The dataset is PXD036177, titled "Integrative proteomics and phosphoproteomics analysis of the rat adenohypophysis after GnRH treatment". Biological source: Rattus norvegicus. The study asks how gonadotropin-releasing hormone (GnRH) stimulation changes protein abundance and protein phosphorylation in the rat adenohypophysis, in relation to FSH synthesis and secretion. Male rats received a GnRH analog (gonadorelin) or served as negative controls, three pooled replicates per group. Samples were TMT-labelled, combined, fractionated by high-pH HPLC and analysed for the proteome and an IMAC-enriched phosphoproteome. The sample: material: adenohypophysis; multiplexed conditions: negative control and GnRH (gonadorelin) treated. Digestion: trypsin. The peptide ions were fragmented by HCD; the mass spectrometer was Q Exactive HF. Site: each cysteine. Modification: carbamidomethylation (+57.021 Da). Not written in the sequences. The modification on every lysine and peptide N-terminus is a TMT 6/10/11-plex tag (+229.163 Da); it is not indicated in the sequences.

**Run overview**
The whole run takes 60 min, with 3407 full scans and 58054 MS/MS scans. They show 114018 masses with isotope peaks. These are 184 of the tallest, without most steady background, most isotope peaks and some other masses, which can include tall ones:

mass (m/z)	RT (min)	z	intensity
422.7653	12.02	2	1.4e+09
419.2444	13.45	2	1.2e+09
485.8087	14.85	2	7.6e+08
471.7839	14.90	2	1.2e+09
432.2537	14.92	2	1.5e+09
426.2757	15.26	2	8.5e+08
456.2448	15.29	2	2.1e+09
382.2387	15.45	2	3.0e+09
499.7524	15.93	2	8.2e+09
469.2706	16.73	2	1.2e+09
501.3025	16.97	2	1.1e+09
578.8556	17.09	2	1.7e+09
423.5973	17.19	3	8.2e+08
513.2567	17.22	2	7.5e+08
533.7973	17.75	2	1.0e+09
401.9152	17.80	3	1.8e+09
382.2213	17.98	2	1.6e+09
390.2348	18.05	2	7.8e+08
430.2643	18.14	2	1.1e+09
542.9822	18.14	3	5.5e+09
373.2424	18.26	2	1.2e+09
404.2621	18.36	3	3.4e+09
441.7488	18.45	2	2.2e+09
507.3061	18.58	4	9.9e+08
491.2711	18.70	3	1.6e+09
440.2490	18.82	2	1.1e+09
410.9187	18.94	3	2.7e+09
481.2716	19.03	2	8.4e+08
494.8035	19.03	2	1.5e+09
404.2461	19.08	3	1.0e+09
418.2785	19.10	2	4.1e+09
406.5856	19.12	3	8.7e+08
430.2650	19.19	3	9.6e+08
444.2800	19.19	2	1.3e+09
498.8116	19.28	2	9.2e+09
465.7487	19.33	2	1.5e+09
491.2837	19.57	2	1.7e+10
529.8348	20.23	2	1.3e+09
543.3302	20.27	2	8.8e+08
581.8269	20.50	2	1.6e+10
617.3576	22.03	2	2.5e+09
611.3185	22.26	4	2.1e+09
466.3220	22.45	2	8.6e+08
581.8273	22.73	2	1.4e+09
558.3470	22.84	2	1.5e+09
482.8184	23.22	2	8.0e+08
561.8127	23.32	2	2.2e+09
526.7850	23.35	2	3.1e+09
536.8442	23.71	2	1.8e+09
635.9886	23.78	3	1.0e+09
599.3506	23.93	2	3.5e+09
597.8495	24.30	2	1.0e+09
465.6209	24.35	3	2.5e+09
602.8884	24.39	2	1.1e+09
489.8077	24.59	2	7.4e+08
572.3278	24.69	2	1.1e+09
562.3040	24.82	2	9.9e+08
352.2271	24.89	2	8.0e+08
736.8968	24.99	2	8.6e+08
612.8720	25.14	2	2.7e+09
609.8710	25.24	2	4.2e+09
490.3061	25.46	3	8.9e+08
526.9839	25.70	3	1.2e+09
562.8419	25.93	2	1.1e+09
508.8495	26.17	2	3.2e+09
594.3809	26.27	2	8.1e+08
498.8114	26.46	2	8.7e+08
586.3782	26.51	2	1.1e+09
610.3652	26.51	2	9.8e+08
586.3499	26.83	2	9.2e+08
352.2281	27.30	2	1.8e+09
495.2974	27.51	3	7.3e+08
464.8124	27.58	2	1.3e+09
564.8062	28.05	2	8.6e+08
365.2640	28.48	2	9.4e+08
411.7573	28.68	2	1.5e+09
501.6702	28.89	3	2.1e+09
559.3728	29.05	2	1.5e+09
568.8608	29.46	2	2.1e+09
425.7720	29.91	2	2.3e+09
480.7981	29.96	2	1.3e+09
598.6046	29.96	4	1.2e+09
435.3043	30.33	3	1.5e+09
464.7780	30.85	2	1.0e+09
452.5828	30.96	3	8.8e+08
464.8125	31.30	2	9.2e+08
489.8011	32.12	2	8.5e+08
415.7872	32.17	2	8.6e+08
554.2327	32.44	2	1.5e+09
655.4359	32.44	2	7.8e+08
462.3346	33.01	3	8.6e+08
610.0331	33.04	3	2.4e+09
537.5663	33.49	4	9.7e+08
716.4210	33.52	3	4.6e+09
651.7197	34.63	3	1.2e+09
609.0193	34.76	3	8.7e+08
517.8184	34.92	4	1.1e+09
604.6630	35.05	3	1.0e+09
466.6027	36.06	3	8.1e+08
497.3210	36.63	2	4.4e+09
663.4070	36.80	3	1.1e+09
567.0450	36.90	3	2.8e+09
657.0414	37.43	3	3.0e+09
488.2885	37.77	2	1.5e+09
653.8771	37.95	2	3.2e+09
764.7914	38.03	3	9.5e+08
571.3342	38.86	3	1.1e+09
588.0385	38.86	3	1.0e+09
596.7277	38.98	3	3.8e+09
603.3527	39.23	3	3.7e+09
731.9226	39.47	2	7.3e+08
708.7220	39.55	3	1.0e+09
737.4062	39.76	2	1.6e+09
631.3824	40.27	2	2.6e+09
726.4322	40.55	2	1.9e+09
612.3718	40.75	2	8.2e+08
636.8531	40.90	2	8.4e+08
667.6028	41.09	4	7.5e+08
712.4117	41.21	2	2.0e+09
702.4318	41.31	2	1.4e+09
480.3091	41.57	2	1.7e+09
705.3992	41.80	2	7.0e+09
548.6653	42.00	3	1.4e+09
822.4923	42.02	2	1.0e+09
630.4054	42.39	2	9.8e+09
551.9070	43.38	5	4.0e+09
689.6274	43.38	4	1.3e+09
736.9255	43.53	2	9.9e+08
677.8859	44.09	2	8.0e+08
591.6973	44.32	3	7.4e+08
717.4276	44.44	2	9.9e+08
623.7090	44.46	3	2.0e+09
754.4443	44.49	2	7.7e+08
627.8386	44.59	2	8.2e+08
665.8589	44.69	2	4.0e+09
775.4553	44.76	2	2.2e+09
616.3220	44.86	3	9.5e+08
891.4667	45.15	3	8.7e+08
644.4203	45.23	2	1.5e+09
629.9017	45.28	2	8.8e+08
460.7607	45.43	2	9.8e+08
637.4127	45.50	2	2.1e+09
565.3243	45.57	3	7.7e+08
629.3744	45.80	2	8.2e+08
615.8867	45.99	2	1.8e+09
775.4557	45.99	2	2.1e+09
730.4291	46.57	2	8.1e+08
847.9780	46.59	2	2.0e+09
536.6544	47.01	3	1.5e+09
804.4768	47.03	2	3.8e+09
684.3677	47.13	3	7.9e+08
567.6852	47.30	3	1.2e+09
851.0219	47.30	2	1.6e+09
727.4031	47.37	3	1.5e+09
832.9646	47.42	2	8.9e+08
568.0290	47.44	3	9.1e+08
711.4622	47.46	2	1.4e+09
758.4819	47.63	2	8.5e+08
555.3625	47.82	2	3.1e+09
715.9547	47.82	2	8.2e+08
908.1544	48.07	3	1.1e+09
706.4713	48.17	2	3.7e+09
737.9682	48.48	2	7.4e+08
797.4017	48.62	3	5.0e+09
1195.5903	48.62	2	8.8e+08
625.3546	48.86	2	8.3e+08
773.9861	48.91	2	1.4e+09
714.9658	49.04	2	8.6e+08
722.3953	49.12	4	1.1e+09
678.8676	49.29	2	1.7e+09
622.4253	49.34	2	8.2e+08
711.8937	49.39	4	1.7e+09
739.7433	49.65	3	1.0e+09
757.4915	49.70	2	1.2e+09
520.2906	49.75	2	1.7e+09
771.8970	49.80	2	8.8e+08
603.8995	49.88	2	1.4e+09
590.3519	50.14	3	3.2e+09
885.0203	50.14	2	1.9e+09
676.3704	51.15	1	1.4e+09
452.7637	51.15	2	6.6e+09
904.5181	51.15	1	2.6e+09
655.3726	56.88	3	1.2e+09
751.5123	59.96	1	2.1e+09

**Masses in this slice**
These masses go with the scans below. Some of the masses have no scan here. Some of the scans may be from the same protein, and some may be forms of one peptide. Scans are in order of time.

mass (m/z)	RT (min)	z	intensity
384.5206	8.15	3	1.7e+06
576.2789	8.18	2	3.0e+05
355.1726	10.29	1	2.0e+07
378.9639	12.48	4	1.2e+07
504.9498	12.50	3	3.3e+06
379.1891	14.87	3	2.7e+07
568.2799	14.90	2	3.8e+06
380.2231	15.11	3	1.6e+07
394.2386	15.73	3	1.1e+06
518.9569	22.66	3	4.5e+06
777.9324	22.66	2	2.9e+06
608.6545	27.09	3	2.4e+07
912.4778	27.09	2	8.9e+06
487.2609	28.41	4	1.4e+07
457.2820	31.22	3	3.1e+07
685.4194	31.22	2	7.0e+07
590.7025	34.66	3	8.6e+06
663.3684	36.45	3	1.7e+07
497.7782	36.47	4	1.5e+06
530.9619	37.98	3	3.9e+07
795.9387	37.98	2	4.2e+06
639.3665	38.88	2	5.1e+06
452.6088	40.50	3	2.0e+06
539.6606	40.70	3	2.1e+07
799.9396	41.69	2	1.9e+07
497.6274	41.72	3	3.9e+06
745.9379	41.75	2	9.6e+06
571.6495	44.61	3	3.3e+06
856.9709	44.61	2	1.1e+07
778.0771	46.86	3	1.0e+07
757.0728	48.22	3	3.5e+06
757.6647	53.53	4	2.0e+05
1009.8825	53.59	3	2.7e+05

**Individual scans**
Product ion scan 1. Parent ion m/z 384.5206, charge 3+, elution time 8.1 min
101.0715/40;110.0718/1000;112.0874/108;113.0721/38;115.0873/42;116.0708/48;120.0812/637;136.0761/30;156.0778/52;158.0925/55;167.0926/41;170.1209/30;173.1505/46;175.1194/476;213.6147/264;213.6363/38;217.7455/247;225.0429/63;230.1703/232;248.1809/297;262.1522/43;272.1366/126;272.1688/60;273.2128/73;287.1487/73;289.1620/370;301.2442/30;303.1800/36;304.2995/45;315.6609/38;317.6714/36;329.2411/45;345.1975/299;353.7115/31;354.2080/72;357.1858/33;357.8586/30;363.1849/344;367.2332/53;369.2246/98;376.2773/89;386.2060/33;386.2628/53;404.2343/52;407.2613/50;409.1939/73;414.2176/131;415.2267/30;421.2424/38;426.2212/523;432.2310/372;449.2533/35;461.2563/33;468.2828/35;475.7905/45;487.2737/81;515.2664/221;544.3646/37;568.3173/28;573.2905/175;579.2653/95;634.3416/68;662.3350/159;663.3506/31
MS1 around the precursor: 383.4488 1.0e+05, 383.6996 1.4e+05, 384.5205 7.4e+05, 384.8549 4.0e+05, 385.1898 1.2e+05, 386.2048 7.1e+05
Peaks accounted for: 175.1194 = y1, 289.1620 = y2, 426.2212 = y3, 213.6147 = y3++, 573.2905 = y4, 287.1487 = y4++, 345.1975 = b1, 432.2310 = b2, 579.2653 = b3, 158.0925 = y1-NH3, 272.1366 = y2-NH3, 409.1939 = y3-NH3, 414.2176 = b2-H2O, 515.2664 = b3-CH4SO, 662.3350 = b4-CH4SO, 404.2343 = a2, 110.0718 = immonium H, 112.0874 = immonium R-NH3, 120.0812 = immonium F, 230.1703 = cleaved tag
Likeliest peptide: N[+0.9840]SM[+15.9949]FHNR
Match probability: 0.99

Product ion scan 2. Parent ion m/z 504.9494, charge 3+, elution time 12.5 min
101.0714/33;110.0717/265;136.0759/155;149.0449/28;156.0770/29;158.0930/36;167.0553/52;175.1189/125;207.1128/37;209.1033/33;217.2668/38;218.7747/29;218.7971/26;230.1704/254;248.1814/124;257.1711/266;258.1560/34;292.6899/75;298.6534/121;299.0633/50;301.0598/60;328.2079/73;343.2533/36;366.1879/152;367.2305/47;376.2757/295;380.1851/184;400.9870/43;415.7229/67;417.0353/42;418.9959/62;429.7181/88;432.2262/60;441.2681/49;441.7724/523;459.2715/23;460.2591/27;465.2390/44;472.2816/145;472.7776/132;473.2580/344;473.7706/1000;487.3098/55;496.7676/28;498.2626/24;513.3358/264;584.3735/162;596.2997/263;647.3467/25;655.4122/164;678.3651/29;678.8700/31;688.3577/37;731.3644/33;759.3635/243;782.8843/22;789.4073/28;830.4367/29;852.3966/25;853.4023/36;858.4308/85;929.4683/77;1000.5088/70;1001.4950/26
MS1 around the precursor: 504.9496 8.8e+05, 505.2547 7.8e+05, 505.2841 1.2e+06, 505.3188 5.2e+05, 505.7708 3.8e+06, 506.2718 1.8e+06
Peaks accounted for: 376.2757 = y1, 513.3358 = y2, 257.1711 = y2++, 584.3735 = y3, 292.6899 = y3++, 655.4122 = y4, 328.2079 = y4++, 459.2715 = y6++, 367.2305 = b1, 596.2997 = b4, 298.6534 = b4++, 759.3635 = b5, 380.1851 = b5++, 858.4308 = b6, 429.7181 = b6++, 929.4683 = b7, 465.2390 = b7++, 1000.5088 = b8, 731.3644 = a5, 830.4367 = a6, 209.1033 = internal-AH, 110.0717 = immonium H, 136.0759 = immonium Y, 230.1704 = cleaved tag
Likeliest peptide: HGGDYVAAHK
Match probability: 0.99

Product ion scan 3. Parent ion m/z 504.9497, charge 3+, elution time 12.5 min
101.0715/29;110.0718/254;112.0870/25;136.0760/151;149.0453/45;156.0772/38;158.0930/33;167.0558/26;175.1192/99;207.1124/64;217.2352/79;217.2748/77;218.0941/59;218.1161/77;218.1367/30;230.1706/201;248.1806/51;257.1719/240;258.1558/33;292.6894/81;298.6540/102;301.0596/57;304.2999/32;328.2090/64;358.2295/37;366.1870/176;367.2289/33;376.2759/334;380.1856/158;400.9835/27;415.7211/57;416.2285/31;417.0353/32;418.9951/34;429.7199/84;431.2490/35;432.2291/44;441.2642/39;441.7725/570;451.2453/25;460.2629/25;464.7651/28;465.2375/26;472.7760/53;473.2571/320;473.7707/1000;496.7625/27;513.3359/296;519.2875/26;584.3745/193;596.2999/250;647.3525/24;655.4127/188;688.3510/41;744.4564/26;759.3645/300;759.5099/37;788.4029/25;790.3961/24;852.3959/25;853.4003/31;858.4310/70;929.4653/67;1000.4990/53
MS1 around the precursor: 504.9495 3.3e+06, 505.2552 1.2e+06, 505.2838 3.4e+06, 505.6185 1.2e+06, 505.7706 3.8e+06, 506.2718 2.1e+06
Same precursor as scan 2 and at about the same time. Shared peaks include scan 2's b8, y1, y2, y2++, y3, y3++, y4 and y4++.
Peaks accounted for: 376.2759 = y1, 513.3359 = y2, 257.1719 = y2++, 584.3745 = y3, 292.6894 = y3++, 655.4127 = y4, 328.2090 = y4++, 367.2289 = b1, 596.2999 = b4, 298.6540 = b4++, 759.3645 = b5, 380.1856 = b5++, 858.4310 = b6, 429.7199 = b6++, 929.4653 = b7, 465.2375 = b7++, 1000.4990 = b8, 110.0718 = immonium H, 136.0760 = immonium Y, 230.1706 = cleaved tag
Likeliest peptide: HGGDYVAAHK
Match probability: 0.99

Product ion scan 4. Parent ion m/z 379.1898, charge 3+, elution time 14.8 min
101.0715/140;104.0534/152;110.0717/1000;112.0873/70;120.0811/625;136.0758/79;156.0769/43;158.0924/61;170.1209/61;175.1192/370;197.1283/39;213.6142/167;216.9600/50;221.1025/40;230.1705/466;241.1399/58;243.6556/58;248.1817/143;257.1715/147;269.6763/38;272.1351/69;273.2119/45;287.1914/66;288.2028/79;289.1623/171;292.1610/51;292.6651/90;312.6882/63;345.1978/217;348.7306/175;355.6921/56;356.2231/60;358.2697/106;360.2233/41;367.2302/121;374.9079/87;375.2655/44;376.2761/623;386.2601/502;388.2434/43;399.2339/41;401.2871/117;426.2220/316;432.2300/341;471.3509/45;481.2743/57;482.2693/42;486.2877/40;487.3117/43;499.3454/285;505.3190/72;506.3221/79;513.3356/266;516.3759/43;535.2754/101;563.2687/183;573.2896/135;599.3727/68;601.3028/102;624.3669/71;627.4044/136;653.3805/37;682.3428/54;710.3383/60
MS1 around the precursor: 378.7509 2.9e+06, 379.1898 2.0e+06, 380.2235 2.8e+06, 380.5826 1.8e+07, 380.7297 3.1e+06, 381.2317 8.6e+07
Relative to scan 1, this peptide measures about 15.99 Da lighter. Shared peaks include that scan's b1, b2, y1, y2, y3, y3++ and y4. Moved by the same mass: that scan's b3 to 563.2687.
Peaks accounted for: 175.1192 = y1, 289.1623 = y2, 426.2220 = y3, 213.6142 = y3++, 573.2896 = y4, 345.1978 = b1, 432.2300 = b2, 563.2687 = b3, 710.3383 = b4, 158.0924 = y1-NH3, 272.1351 = y2-NH3, 535.2754 = a3, 682.3428 = a4, 104.0534 = immonium M, 110.0717 = immonium H, 112.0873 = immonium R-NH3, 120.0811 = immonium F, 230.1705 = cleaved tag
Likeliest peptide: N[+0.9840]SMFHNR
Match probability: 0.99

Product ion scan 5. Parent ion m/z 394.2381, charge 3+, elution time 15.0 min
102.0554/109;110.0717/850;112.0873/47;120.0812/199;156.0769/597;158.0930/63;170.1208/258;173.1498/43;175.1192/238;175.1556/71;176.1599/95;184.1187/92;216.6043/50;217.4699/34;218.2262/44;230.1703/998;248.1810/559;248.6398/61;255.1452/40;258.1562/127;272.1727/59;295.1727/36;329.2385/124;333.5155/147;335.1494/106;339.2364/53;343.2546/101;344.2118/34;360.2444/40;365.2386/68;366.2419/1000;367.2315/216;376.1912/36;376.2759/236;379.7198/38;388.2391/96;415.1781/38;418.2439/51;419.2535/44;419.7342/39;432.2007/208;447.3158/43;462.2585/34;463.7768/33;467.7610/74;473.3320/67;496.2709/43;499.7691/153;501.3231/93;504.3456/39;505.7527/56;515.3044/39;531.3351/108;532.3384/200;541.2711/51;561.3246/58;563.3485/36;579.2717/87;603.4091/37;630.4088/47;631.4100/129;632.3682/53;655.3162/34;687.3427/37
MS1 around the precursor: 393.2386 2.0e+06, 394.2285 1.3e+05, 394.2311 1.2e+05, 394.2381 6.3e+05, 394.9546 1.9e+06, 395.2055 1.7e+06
Peaks accounted for: 175.1192 = y1, 272.1727 = y2, 515.3044 = y4, 258.1562 = y4++, 419.7342 = y7++, 343.2546 = b1, 158.0930 = y1-NH3, 255.1452 = y2-NH3, 388.2391 = prec-H2O+++, 102.0554 = immonium E, 112.0873 = immonium R-NH3, 230.1703 = cleaved tag
Likeliest peptide: LPPESRPR
Match probability: 0.45
Other contenders: another sequence or form (prob. 0.55)

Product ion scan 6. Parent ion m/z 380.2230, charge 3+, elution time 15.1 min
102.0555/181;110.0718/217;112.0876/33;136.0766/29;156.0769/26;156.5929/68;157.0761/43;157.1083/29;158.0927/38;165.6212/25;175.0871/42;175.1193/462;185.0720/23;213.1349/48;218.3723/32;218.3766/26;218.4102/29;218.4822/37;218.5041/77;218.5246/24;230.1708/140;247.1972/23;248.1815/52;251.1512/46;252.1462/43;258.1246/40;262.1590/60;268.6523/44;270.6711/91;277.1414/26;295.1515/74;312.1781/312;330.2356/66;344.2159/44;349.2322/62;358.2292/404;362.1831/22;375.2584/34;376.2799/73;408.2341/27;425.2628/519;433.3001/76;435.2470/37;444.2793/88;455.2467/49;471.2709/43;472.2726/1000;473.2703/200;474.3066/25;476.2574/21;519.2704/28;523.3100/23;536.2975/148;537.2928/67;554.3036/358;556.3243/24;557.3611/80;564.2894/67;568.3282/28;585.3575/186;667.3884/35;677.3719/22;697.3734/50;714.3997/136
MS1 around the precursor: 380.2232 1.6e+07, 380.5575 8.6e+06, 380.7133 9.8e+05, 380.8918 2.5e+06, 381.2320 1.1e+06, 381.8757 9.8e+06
Peaks accounted for: 175.1193 = y1, 312.1781 = y2, 156.5929 = y2++, 425.2628 = y3, 213.1349 = y3++, 554.3036 = y4, 667.3884 = y5, 358.2292 = b1, 472.2726 = b2, 585.3575 = b3, 714.3997 = b4, 157.1083 = y1-H2O, 158.0927 = y1-NH3, 295.1515 = y2-NH3, 408.2341 = y3-NH3, 536.2975 = y4-H2O, 268.6523 = y4-H2O++, 455.2467 = b2-NH3, 568.3282 = b3-NH3, 697.3734 = b4-NH3, 330.2356 = a1, 444.2793 = a2, 557.3611 = a3, 251.1512 = internal-IH, 102.0555 = immonium E, 110.0718 = immonium H, 112.0876 = immonium R-NH3, 230.1708 = cleaved tag
Likeliest peptide: QNLEIHR
Match probability: 0.99

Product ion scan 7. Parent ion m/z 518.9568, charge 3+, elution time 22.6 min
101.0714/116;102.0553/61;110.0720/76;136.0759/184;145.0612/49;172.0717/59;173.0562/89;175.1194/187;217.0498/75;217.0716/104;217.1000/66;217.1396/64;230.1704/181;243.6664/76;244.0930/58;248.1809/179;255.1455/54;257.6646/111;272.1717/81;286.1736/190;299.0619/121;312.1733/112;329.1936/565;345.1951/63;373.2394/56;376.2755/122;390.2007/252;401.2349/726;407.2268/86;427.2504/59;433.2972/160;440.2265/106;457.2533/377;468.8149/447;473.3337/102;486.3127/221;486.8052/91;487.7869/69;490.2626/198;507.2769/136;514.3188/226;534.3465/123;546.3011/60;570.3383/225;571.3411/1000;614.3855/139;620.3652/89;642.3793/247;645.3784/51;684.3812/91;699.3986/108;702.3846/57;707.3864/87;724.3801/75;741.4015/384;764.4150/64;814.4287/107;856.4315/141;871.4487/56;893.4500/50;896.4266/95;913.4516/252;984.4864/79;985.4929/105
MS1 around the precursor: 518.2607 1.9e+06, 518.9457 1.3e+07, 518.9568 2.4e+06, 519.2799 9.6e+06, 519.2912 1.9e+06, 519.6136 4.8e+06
Peaks accounted for: 376.2755 = y1, 433.2972 = y2, 534.3465 = y3, 507.2769 = b3, 620.3652 = b4, 707.3864 = b5, 764.4150 = b6, 893.4500 = b7, 645.3784 = y4-NH3, 101.0714 = immonium Q, 102.0553 = immonium E, 136.0759 = immonium Y, 230.1704 = cleaved tag
Likeliest peptide: GGYISGEQTGK
Match probability: 0.90
Probable co-eluting peptide: GNLGAGNGNLQGPR, 3+, precursor 518.62. Ions: 175.1194 = y1, 272.1717 = y2, 329.1936 = y3, 401.2349 = b2, 457.2533 = y4, 514.3188 = b3, 570.3383 = y5, 571.3411 = b4, 642.3793 = b5, 684.3812 = y6, 699.3986 = b6, 741.4015 = y7

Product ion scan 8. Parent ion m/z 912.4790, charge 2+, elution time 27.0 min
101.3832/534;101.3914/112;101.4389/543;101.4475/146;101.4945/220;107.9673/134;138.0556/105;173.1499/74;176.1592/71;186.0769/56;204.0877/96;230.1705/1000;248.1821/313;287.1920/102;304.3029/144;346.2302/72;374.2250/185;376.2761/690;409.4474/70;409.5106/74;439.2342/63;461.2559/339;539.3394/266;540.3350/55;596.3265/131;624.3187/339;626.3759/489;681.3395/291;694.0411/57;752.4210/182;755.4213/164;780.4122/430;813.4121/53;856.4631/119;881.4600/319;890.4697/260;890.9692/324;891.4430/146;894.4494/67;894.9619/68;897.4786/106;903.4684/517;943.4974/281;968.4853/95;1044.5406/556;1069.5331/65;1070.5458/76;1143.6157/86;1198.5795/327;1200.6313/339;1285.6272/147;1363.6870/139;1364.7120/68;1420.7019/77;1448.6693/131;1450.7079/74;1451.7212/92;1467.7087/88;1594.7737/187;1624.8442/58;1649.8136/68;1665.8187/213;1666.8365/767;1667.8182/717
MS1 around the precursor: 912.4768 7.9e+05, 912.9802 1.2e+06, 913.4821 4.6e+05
Peaks accounted for: 376.2761 = y1, 539.3394 = y2, 626.3759 = y3, 755.4213 = y4, 856.4631 = y5, 943.4974 = y6, 1044.5406 = y7, 1143.6157 = y8, 1200.6313 = y9, 1363.6870 = y10, 1450.7079 = y11, 287.1920 = b1, 374.2250 = b2, 461.2559 = b3, 624.3187 = b4, 681.3395 = b5, 780.4122 = b6, 881.4600 = b7, 968.4853 = b8, 1069.5331 = b9, 1198.5795 = b10, 1285.6272 = b11, 1448.6693 = b12, 346.2302 = a2, 596.3265 = a4, 903.4684 = prec-H2O++, 230.1705 = cleaved tag, 1070.5458 = b9 iso1, 1451.7212 = y11 iso1
Likeliest peptide: GSSYGVTSTESYK
Match probability: 0.99

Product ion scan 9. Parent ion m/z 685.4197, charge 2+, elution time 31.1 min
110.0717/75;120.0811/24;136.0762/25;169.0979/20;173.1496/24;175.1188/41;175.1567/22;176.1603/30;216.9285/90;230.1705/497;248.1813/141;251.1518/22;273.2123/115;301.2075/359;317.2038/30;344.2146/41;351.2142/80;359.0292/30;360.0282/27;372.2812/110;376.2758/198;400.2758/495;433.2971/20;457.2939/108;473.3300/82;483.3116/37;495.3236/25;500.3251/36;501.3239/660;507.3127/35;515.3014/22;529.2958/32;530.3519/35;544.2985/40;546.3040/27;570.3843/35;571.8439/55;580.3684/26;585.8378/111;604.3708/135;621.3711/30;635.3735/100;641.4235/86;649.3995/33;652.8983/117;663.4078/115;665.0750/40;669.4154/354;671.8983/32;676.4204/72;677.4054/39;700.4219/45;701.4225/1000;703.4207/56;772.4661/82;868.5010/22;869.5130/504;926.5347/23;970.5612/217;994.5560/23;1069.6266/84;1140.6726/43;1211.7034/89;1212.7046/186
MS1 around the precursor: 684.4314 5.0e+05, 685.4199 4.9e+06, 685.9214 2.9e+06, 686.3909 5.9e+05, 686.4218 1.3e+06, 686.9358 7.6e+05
Peaks accounted for: 376.2758 = y1, 507.3127 = y2, 604.3708 = y3, 701.4225 = y4, 351.2142 = y4++, 772.4661 = y5, 869.5130 = y6, 970.5612 = y7, 1069.6266 = y8, 301.2075 = b1, 400.2758 = b2, 501.3239 = b3, 669.4154 = b5, 994.5560 = b8, 483.3116 = b3-H2O, 580.3684 = b4-H2O, 273.2123 = a1, 372.2812 = a2, 473.3300 = a3, 641.4235 = a5, 169.0979 = internal-PA, 230.1705 = cleaved tag
Likeliest peptide: AVTPAPPMK
Match probability: 0.99

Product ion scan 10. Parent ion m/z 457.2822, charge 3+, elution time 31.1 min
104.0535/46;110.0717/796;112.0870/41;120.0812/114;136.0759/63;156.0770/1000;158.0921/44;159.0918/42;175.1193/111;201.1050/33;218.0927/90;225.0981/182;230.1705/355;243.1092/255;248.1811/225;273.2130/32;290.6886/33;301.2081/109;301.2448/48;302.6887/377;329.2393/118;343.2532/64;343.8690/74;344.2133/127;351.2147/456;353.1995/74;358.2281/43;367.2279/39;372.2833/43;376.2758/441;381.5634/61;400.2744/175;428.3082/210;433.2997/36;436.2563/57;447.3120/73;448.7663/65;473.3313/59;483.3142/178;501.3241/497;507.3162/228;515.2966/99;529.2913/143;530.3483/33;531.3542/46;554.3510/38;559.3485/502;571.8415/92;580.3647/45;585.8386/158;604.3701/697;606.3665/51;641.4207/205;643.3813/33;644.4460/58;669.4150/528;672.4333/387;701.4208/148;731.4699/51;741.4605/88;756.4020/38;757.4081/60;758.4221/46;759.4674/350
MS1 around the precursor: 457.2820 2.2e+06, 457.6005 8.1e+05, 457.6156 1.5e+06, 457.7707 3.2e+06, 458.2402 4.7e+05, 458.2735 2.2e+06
The same neutral mass as scan 9, at another charge and at about the same time. Shared peaks include that scan's b2, b3, b5, y1, y2, y3, y4 and y4++.
Peaks accounted for: 376.2758 = y1, 507.3162 = y2, 604.3701 = y3, 302.6887 = y3++, 701.4208 = y4, 351.2147 = y4++, 301.2081 = b1, 400.2744 = b2, 501.3241 = b3, 669.4150 = b5, 483.3142 = b3-H2O, 580.3647 = b4-H2O, 273.2130 = a1, 372.2833 = a2, 473.3313 = a3, 641.4207 = a5, 104.0535 = immonium M, 230.1705 = cleaved tag
Likeliest peptide: AVTPAPPMK
Match probability: 0.99

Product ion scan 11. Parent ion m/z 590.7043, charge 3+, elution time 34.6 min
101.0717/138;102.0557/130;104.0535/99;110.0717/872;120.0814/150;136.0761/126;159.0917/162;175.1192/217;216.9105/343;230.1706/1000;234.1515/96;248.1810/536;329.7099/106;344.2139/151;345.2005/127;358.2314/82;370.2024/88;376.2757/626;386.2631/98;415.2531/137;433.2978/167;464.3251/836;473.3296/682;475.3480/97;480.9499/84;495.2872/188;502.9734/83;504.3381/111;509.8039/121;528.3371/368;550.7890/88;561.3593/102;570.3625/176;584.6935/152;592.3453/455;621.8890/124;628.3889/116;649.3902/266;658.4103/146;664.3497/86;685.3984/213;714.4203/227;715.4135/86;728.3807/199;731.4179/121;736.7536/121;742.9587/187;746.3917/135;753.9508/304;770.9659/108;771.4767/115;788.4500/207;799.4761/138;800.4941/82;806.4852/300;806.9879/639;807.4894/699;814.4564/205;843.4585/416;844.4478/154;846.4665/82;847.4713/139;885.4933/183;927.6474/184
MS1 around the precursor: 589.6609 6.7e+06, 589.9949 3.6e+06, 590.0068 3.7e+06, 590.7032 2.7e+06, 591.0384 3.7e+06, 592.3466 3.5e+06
Peaks accounted for: 376.2757 = y1, 473.3296 = y2, 927.6474 = y4, 464.3251 = y4++, 621.8890 = y6++, 344.2139 = b1, 415.2531 = b2, 528.3371 = b3, 714.4203 = b4, 843.4585 = b5, 649.3902 = b7++, 584.6935 = prec-H2O+++, 102.0557 = immonium E, 159.0917 = immonium W, 230.1706 = cleaved tag
Likeliest peptide: NALWEPKPK
Match probability: 0.99

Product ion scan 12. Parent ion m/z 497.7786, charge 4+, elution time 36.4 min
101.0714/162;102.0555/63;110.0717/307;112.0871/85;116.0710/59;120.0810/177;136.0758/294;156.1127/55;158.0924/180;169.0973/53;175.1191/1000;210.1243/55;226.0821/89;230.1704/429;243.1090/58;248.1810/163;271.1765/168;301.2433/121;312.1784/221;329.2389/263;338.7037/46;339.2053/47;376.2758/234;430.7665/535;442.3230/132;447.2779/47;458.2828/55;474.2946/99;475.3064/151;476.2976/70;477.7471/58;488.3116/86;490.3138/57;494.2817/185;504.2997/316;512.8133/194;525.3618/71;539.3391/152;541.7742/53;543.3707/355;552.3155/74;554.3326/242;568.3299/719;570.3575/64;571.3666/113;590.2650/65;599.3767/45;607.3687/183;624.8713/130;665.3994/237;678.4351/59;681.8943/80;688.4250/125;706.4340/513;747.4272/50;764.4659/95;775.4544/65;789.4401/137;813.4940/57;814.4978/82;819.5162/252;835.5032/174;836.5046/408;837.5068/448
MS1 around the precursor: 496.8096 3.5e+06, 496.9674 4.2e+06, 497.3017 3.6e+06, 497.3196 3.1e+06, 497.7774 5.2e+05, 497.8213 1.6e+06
Peaks accounted for: 376.2758 = y1, 570.3575 = y3, 494.2817 = b2, 607.3687 = b3, 775.4544 = b5, 477.7471 = y7-NH3++, 541.7742 = y8-H2O++, 101.0714 = immonium Q, 102.0555 = immonium E, 110.0717 = immonium H, 136.0758 = immonium Y, 230.1704 = cleaved tag
Likeliest peptide: TYIPALEQSADGHK
Match probability: 0.90

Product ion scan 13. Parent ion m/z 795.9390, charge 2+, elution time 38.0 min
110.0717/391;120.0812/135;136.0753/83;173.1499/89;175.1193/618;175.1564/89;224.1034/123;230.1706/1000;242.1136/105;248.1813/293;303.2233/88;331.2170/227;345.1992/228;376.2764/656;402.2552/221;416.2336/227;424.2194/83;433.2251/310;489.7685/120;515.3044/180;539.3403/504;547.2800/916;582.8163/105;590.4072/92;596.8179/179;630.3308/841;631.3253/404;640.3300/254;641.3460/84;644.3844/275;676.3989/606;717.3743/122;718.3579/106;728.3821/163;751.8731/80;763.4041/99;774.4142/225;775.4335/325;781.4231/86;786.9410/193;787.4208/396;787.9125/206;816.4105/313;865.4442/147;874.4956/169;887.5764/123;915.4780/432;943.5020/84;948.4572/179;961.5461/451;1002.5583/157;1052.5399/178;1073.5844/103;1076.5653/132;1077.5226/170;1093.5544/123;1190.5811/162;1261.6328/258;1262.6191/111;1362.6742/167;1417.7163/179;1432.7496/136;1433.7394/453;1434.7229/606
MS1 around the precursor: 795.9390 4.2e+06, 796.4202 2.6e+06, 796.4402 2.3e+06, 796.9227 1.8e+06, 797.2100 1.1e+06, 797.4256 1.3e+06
Peaks accounted for: 376.2764 = y1, 539.3403 = y2, 676.3989 = y3, 961.5461 = y5, 1076.5653 = y6, 345.1992 = b1, 416.2336 = b2, 515.3044 = b3, 630.3308 = b4, 816.4105 = b5, 915.4780 = b6, 1052.5399 = b7, 786.9410 = prec-H2O++, 787.4208 = prec-NH3++, 110.0717 = immonium H, 136.0753 = immonium Y, 230.1706 = cleaved tag
Likeliest peptide: DAVDWVHYK
Match probability: 0.99
Probable co-eluting peptide: TALEMVQAAGTDR, 2+, precursor 796.42. Ions: 175.1193 = y1, 402.2552 = b2, 644.3844 = b4, 874.4956 = b6, 948.4572 = y9, 1073.5844 = b8, 1190.5811 = y11, 1417.7163 = b12

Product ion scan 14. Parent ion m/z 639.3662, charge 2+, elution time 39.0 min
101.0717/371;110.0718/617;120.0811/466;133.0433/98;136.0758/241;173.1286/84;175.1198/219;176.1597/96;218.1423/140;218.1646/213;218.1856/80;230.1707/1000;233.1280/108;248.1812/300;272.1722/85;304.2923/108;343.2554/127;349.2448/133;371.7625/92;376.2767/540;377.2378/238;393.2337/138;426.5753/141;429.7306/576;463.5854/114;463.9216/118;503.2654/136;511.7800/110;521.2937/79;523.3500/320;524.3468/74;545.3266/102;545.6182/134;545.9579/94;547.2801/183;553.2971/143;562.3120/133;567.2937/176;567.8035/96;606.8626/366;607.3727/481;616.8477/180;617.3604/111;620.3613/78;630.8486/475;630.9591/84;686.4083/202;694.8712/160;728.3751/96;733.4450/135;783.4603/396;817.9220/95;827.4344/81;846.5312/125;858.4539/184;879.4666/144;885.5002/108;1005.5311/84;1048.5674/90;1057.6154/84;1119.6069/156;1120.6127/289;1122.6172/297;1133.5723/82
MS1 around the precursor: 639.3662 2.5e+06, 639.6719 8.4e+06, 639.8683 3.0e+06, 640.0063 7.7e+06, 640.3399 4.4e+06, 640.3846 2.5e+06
Peaks accounted for: 175.1198 = y1, 272.1722 = y2, 885.5002 = y7, 393.2337 = b1, 521.2937 = b2, 620.3613 = b3, 733.4450 = b4, 846.5312 = b5, 630.8486 = prec-NH3++, 101.0717 = immonium Q, 133.0433 = immonium C(cam), 136.0758 = immonium Y, 230.1707 = cleaved tag
Likeliest peptide: YQVLLCPR
Match probability: 0.90

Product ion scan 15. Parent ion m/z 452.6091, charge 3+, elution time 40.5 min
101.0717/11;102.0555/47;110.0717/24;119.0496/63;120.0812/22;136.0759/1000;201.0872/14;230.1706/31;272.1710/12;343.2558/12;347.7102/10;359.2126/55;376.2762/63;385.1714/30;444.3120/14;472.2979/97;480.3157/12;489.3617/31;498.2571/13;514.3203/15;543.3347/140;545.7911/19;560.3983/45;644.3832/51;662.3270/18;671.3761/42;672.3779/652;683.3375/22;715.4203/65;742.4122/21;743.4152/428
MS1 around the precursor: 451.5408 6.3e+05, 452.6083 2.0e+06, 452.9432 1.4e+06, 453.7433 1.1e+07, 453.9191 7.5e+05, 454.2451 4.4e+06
Peaks accounted for: 272.1710 = y2, 359.2126 = b1, 472.2979 = b2, 543.3347 = b3, 672.3779 = b4, 644.3832 = a4, 102.0555 = immonium E, 230.1706 = cleaved tag
Likeliest peptide: ELAELVLSPR
Match probability: 0.45
Other contenders: another sequence or form (prob. 0.55)

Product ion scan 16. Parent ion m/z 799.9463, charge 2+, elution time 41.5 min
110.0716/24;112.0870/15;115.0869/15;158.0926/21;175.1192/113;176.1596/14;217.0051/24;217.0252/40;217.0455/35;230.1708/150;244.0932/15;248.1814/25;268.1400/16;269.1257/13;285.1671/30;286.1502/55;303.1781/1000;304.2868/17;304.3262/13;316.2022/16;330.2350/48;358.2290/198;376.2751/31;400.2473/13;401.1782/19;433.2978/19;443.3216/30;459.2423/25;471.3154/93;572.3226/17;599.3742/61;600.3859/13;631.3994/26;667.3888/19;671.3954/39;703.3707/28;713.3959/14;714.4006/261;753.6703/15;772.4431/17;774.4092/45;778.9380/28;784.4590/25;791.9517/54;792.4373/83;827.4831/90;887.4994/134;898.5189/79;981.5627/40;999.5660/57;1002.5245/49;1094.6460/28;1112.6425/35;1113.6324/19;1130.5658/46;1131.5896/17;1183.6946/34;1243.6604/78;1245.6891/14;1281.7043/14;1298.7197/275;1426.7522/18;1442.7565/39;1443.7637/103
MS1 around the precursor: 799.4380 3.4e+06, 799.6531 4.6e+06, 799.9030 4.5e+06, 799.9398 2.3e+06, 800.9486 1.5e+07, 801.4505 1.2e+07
Peaks accounted for: none
Likeliest peptide: unidentified

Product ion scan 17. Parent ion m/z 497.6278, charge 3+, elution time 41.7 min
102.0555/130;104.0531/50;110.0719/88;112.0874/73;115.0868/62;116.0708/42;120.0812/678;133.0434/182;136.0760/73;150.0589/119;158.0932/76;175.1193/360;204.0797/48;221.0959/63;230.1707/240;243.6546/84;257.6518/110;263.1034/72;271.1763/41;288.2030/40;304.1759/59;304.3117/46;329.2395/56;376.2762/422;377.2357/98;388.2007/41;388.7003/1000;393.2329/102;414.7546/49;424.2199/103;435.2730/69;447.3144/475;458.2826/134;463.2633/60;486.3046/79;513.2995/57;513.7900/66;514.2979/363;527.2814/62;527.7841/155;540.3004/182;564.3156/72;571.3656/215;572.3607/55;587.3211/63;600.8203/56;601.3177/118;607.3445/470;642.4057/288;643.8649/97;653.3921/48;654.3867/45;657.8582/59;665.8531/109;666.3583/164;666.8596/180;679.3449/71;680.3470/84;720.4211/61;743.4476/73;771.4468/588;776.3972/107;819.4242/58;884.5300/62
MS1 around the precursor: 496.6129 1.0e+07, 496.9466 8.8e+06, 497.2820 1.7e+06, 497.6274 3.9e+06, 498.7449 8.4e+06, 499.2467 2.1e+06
Peaks accounted for: 376.2762 = y1, 447.3144 = y2, 607.3445 = y3, 304.1759 = y3++, 329.2395 = b1, 458.2826 = b2, 571.3656 = b3, 642.4057 = b4, 771.4468 = b5, 884.5300 = b6, 743.4476 = a5, 102.0555 = immonium E, 133.0434 = immonium C(cam), 230.1707 = cleaved tag
Likeliest peptide: VELAEICAK
Match probability: 0.99

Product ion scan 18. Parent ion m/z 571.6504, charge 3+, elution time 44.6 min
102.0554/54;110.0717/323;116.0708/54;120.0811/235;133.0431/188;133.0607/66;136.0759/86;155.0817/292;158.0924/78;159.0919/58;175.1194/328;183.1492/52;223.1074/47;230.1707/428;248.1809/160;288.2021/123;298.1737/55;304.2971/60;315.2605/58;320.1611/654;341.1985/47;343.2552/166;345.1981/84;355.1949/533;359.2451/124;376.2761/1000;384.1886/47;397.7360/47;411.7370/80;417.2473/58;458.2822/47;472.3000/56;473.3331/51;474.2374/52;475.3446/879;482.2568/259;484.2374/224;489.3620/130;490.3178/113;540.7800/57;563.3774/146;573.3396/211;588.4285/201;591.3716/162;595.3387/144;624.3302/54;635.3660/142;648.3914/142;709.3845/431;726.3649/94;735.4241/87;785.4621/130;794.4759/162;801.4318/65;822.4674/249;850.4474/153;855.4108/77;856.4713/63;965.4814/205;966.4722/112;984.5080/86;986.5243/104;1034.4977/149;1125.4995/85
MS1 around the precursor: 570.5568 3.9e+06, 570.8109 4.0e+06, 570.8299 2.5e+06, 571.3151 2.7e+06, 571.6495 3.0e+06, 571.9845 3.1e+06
Peaks accounted for: 376.2761 = y1, 475.3446 = y2, 588.4285 = y3, 343.2552 = b1, 490.3178 = b2, 591.3716 = b3, 648.3914 = b4, 735.4241 = b5, 850.4474 = b6, 965.4814 = b7, 1125.4995 = b8, 359.2451 = y1-NH3, 315.2605 = a1, 563.3774 = a3, 120.0811 = immonium F, 133.0431 = immonium C(cam), 230.1707 = cleaved tag
Likeliest peptide: IFTGSDDCLVK
Match probability: 0.99

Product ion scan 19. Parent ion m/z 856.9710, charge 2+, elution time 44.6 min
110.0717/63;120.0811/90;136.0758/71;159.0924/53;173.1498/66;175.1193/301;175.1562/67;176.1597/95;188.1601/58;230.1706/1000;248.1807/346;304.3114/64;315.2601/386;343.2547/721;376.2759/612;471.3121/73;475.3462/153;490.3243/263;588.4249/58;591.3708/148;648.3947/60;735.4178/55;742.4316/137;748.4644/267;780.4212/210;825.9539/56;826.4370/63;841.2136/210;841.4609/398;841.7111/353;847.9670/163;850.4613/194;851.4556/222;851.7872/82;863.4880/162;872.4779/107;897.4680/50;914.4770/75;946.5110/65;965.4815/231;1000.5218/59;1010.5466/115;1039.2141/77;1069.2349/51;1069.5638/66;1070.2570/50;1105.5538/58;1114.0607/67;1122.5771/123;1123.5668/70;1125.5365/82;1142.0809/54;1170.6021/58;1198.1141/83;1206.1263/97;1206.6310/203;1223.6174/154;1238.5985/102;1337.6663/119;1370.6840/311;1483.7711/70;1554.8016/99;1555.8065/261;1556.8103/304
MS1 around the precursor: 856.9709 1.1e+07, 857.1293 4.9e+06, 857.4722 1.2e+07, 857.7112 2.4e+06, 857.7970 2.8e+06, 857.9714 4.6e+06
Same neutral mass as scan 18, at another charge and at about the same time. Shared peaks include that scan's b3, b4, b5, b6, b7, y1, y2 and y3.
Peaks accounted for: 376.2759 = y1, 475.3462 = y2, 588.4249 = y3, 748.4644 = y4, 863.4880 = y5, 1122.5771 = y8, 1223.6174 = y9, 1370.6840 = y10, 343.2547 = b1, 490.3243 = b2, 591.3708 = b3, 648.3947 = b4, 735.4178 = b5, 850.4613 = b6, 965.4815 = b7, 1238.5985 = b9, 1337.6663 = b10, 1105.5538 = y8-NH3, 315.2601 = a1, 847.9670 = prec-H2O++, 120.0811 = immonium F, 230.1706 = cleaved tag
Likeliest peptide: IFTGSDDCLVK
Match probability: 0.99

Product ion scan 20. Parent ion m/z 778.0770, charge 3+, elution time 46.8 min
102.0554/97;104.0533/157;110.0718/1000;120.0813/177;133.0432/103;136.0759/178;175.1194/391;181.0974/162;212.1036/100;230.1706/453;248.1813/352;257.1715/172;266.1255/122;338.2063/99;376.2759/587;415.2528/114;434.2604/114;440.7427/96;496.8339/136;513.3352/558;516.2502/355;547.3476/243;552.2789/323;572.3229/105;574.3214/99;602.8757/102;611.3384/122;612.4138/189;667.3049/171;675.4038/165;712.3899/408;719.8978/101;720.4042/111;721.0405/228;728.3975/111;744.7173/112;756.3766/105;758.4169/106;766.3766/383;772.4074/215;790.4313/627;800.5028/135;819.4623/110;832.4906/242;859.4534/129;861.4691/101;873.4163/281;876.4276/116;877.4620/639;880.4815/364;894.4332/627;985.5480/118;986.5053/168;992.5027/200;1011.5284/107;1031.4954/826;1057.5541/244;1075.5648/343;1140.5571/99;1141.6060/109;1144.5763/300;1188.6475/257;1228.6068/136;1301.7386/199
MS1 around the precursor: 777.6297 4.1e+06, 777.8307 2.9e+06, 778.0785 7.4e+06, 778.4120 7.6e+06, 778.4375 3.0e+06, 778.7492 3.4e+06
Peaks accounted for: 175.1194 = y1, 552.2789 = y4, 667.3049 = y5, 766.3766 = y6, 894.4332 = y7, 1031.4954 = y8, 516.2502 = y8++, 1144.5763 = y9, 434.2604 = b2, 547.3476 = b3, 675.4038 = b4, 790.4313 = b5, 877.4620 = b6, 1075.5648 = b8, 1188.6475 = b9, 1301.7386 = b10, 719.8978 = b11++, 876.4276 = y7-H2O, 859.4534 = b6-H2O, 1057.5541 = b8-H2O, 772.4074 = prec-NH3+++, 266.1255 = internal-HQ, 102.0554 = immonium E, 110.0718 = immonium H, 120.0813 = immonium F, 230.1706 = cleaved tag, 720.4042 = b11++ iso1
Likeliest peptide: GFIQDSPTIIHQVDETFR
Match probability: 0.99

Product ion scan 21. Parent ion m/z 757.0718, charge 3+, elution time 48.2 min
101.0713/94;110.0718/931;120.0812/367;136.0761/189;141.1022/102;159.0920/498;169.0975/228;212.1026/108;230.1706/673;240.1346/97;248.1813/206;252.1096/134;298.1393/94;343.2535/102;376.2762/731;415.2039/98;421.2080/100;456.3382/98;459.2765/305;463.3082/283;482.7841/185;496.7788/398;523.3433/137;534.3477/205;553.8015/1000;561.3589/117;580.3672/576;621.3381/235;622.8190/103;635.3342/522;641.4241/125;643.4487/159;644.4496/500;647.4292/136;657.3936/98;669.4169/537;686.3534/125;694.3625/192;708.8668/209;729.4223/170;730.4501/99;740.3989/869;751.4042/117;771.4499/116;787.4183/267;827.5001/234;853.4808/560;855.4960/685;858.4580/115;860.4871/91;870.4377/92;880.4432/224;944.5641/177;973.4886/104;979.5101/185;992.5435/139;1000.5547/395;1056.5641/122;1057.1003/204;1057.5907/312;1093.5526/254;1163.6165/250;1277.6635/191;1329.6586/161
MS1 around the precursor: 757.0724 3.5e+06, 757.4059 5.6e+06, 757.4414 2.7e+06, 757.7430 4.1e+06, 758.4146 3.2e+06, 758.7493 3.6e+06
Peaks accounted for: 376.2762 = y1, 523.3433 = y2, 580.3672 = y3, 740.3989 = y4, 853.4808 = y5, 1000.5547 = y6, 1163.6165 = y7, 1277.6635 = y8, 459.2765 = b2, 669.4169 = b4, 855.4960 = b5, 992.5435 = b6, 496.7788 = b6++, 553.8015 = b7++, 635.3342 = b8++, 708.8668 = b9++, 641.4241 = a4, 827.5001 = a5, 751.4042 = prec-NH3+++, 252.1096 = internal-HN, 101.0713 = immonium Q, 110.0718 = immonium H, 120.0812 = immonium F, 136.0761 = immonium Y, 159.0920 = immonium W, 230.1706 = cleaved tag
Likeliest peptide: TQPLWHNYFLCGFK
Match probability: 0.99

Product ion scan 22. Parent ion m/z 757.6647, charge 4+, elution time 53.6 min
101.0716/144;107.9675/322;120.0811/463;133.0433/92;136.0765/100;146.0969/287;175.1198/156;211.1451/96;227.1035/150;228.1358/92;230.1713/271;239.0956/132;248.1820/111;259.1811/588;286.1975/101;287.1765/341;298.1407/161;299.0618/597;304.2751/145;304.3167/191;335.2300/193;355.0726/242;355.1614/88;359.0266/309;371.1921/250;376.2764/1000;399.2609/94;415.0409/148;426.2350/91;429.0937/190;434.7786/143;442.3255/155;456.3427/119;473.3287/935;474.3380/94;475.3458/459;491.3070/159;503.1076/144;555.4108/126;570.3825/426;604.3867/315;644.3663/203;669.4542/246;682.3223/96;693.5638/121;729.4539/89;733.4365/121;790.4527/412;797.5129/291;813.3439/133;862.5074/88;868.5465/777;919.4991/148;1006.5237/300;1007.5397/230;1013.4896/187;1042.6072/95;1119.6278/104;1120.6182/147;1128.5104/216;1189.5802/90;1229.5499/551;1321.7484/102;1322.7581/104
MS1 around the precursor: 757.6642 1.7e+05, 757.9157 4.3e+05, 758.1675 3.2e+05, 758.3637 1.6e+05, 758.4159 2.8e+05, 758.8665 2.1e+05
Peaks accounted for: 376.2764 = y1, 475.3458 = y2, 604.3867 = y3, 733.4365 = y4, 790.4527 = y5, 919.4991 = y6, 1006.5237 = y7, 1119.6278 = y8, 442.3255 = b2, 570.3825 = b3, 669.4542 = b4, 797.5129 = b5, 868.5465 = b6, 1321.7484 = b11, 228.1358 = internal-AGV, 298.1407 = internal-APE, 355.1614 = internal-PEAG, 101.0716 = immonium Q, 133.0433 = immonium C(cam), 230.1713 = cleaved tag, 1322.7581 = b11 iso1
Likeliest peptide: VIQVQAPEAGVWQCLLSEGEEVK
Match probability: 0.99

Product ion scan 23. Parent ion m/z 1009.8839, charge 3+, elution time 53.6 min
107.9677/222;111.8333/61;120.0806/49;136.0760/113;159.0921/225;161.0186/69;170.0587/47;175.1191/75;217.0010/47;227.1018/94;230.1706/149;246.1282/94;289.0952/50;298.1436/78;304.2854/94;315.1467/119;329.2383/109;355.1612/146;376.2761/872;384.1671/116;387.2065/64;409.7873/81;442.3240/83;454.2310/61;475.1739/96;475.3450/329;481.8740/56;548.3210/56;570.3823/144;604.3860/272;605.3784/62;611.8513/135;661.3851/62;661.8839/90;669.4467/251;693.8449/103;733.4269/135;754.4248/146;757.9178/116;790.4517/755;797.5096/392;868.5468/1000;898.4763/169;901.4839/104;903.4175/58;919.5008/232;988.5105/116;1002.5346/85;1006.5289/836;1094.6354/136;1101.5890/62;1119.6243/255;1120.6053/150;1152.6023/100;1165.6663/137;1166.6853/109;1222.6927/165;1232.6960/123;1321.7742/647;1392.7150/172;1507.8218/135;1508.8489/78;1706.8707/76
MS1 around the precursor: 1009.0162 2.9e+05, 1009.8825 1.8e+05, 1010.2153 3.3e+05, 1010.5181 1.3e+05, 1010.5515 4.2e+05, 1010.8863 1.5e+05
The same neutral mass as scan 22, in a different charge state and at about the same time. Shared peaks include scan 22's y1, y2, y3, y4, y5, y6, y7 and y8.
Peaks accounted for: 376.2761 = y1, 475.3450 = y2, 604.3860 = y3, 733.4269 = y4, 790.4517 = y5, 919.5008 = y6, 1006.5289 = y7, 1119.6243 = y8, 1232.6960 = y9, 1392.7150 = y10, 1706.8707 = y12, 329.2383 = b1, 442.3240 = b2, 570.3823 = b3, 669.4467 = b4, 797.5096 = b5, 868.5468 = b6, 1094.6354 = b8, 1165.6663 = b9, 1222.6927 = b10, 1321.7742 = b11, 1507.8218 = b12, 901.4839 = y6-H2O, 988.5105 = y7-H2O, 1101.5890 = y8-H2O, 227.1018 = internal-PE, 289.0952 = internal-QC, 315.1467 = internal-WQ, 355.1612 = internal-PEAG, 387.2065 = internal-CLL, 454.2310 = internal-PEAGV, 475.1739 = internal-WQC, 159.0921 = immonium W, 230.1706 = cleaved tag
Likeliest peptide: VIQVQAPEAGVWQCLLSEGEEVK
Match probability: 0.99

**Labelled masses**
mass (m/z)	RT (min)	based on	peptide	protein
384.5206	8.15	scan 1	N[+0.9840]SM[+15.9949]FHNR	Prmt1
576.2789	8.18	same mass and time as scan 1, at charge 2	N[+0.9840]SM[+15.9949]FHNR	Prmt1
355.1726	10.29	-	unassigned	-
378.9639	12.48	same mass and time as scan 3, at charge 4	HGGDYVAAHK	Oscp1
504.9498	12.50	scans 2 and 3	HGGDYVAAHK	Oscp1
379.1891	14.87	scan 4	N[+0.9840]SMFHNR	Prmt1
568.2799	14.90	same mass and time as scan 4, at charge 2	N[+0.9840]SMFHNR	Prmt1
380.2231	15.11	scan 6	QNLEIHR	Rbm10
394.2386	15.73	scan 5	LPPESRPR (only a guess)	Rtl1, if the peptide is right
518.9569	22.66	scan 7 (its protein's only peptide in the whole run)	GGYISGEQTGK	Acox3 (rests on one peptide)
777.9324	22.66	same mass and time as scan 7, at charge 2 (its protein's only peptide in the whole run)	GGYISGEQTGK	Acox3 (rests on one peptide)
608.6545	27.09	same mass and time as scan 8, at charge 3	GSSYGVTSTESYK	Rbm10
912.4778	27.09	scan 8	GSSYGVTSTESYK	Rbm10
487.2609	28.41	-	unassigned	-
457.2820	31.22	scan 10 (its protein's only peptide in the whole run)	AVTPAPPMK	Ndufa7 (rests on one peptide)
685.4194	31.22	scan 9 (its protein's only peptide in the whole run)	AVTPAPPMK	Ndufa7 (rests on one peptide)
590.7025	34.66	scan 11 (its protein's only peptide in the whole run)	NALWEPKPK	C1d (rests on one peptide)
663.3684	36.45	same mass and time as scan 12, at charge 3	TYIPALEQSADGHK	Rbm10
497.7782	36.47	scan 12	TYIPALEQSADGHK	Rbm10
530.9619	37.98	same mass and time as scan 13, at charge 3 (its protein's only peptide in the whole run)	DAVDWVHYK	Nt5c2 (rests on one peptide)
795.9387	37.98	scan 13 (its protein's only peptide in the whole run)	DAVDWVHYK	Nt5c2 (rests on one peptide)
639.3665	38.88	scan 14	YQVLLCPR	Oscp1
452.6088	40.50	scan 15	ELAELVLSPR (only a guess)	Rtl1, if the peptide is right
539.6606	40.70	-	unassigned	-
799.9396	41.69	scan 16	unassigned	-
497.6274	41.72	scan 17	VELAEICAK	Galk2
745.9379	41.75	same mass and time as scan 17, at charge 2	VELAEICAK	Galk2
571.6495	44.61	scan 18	IFTGSDDCLVK	Phip
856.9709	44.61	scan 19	IFTGSDDCLVK	Phip
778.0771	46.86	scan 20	GFIQDSPTIIHQVDETFR	Oscp1
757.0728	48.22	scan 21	TQPLWHNYFLCGFK	Galk2
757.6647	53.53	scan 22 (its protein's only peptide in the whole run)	VIQVQAPEAGVWQCLLSEGEEVK	Cd4 (rests on one peptide)
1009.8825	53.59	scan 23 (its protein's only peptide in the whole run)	VIQVQAPEAGVWQCLLSEGEEVK	Cd4 (rests on one peptide)

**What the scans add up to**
- Scans 2, 3, 14 and 20: 3 peptides of Protein OSCP1 (Oscp1, Q4QQS3). These scans cover residues 100-107, 124-141 and 223-232 of its 379 residues.
- Scans 6, 8 and 12: 3 peptides of RNA-binding protein 10 (Rbm10, P70501). These scans cover residues 536-549, 708-714 and 825-837 of its 852 residues.
- Scans 17 and 21: 2 peptides of N-acetylgalactosamine kinase (Galk2, Q5XIG6). These scans cover residues 103-116 and 169-177 of its 458 residues.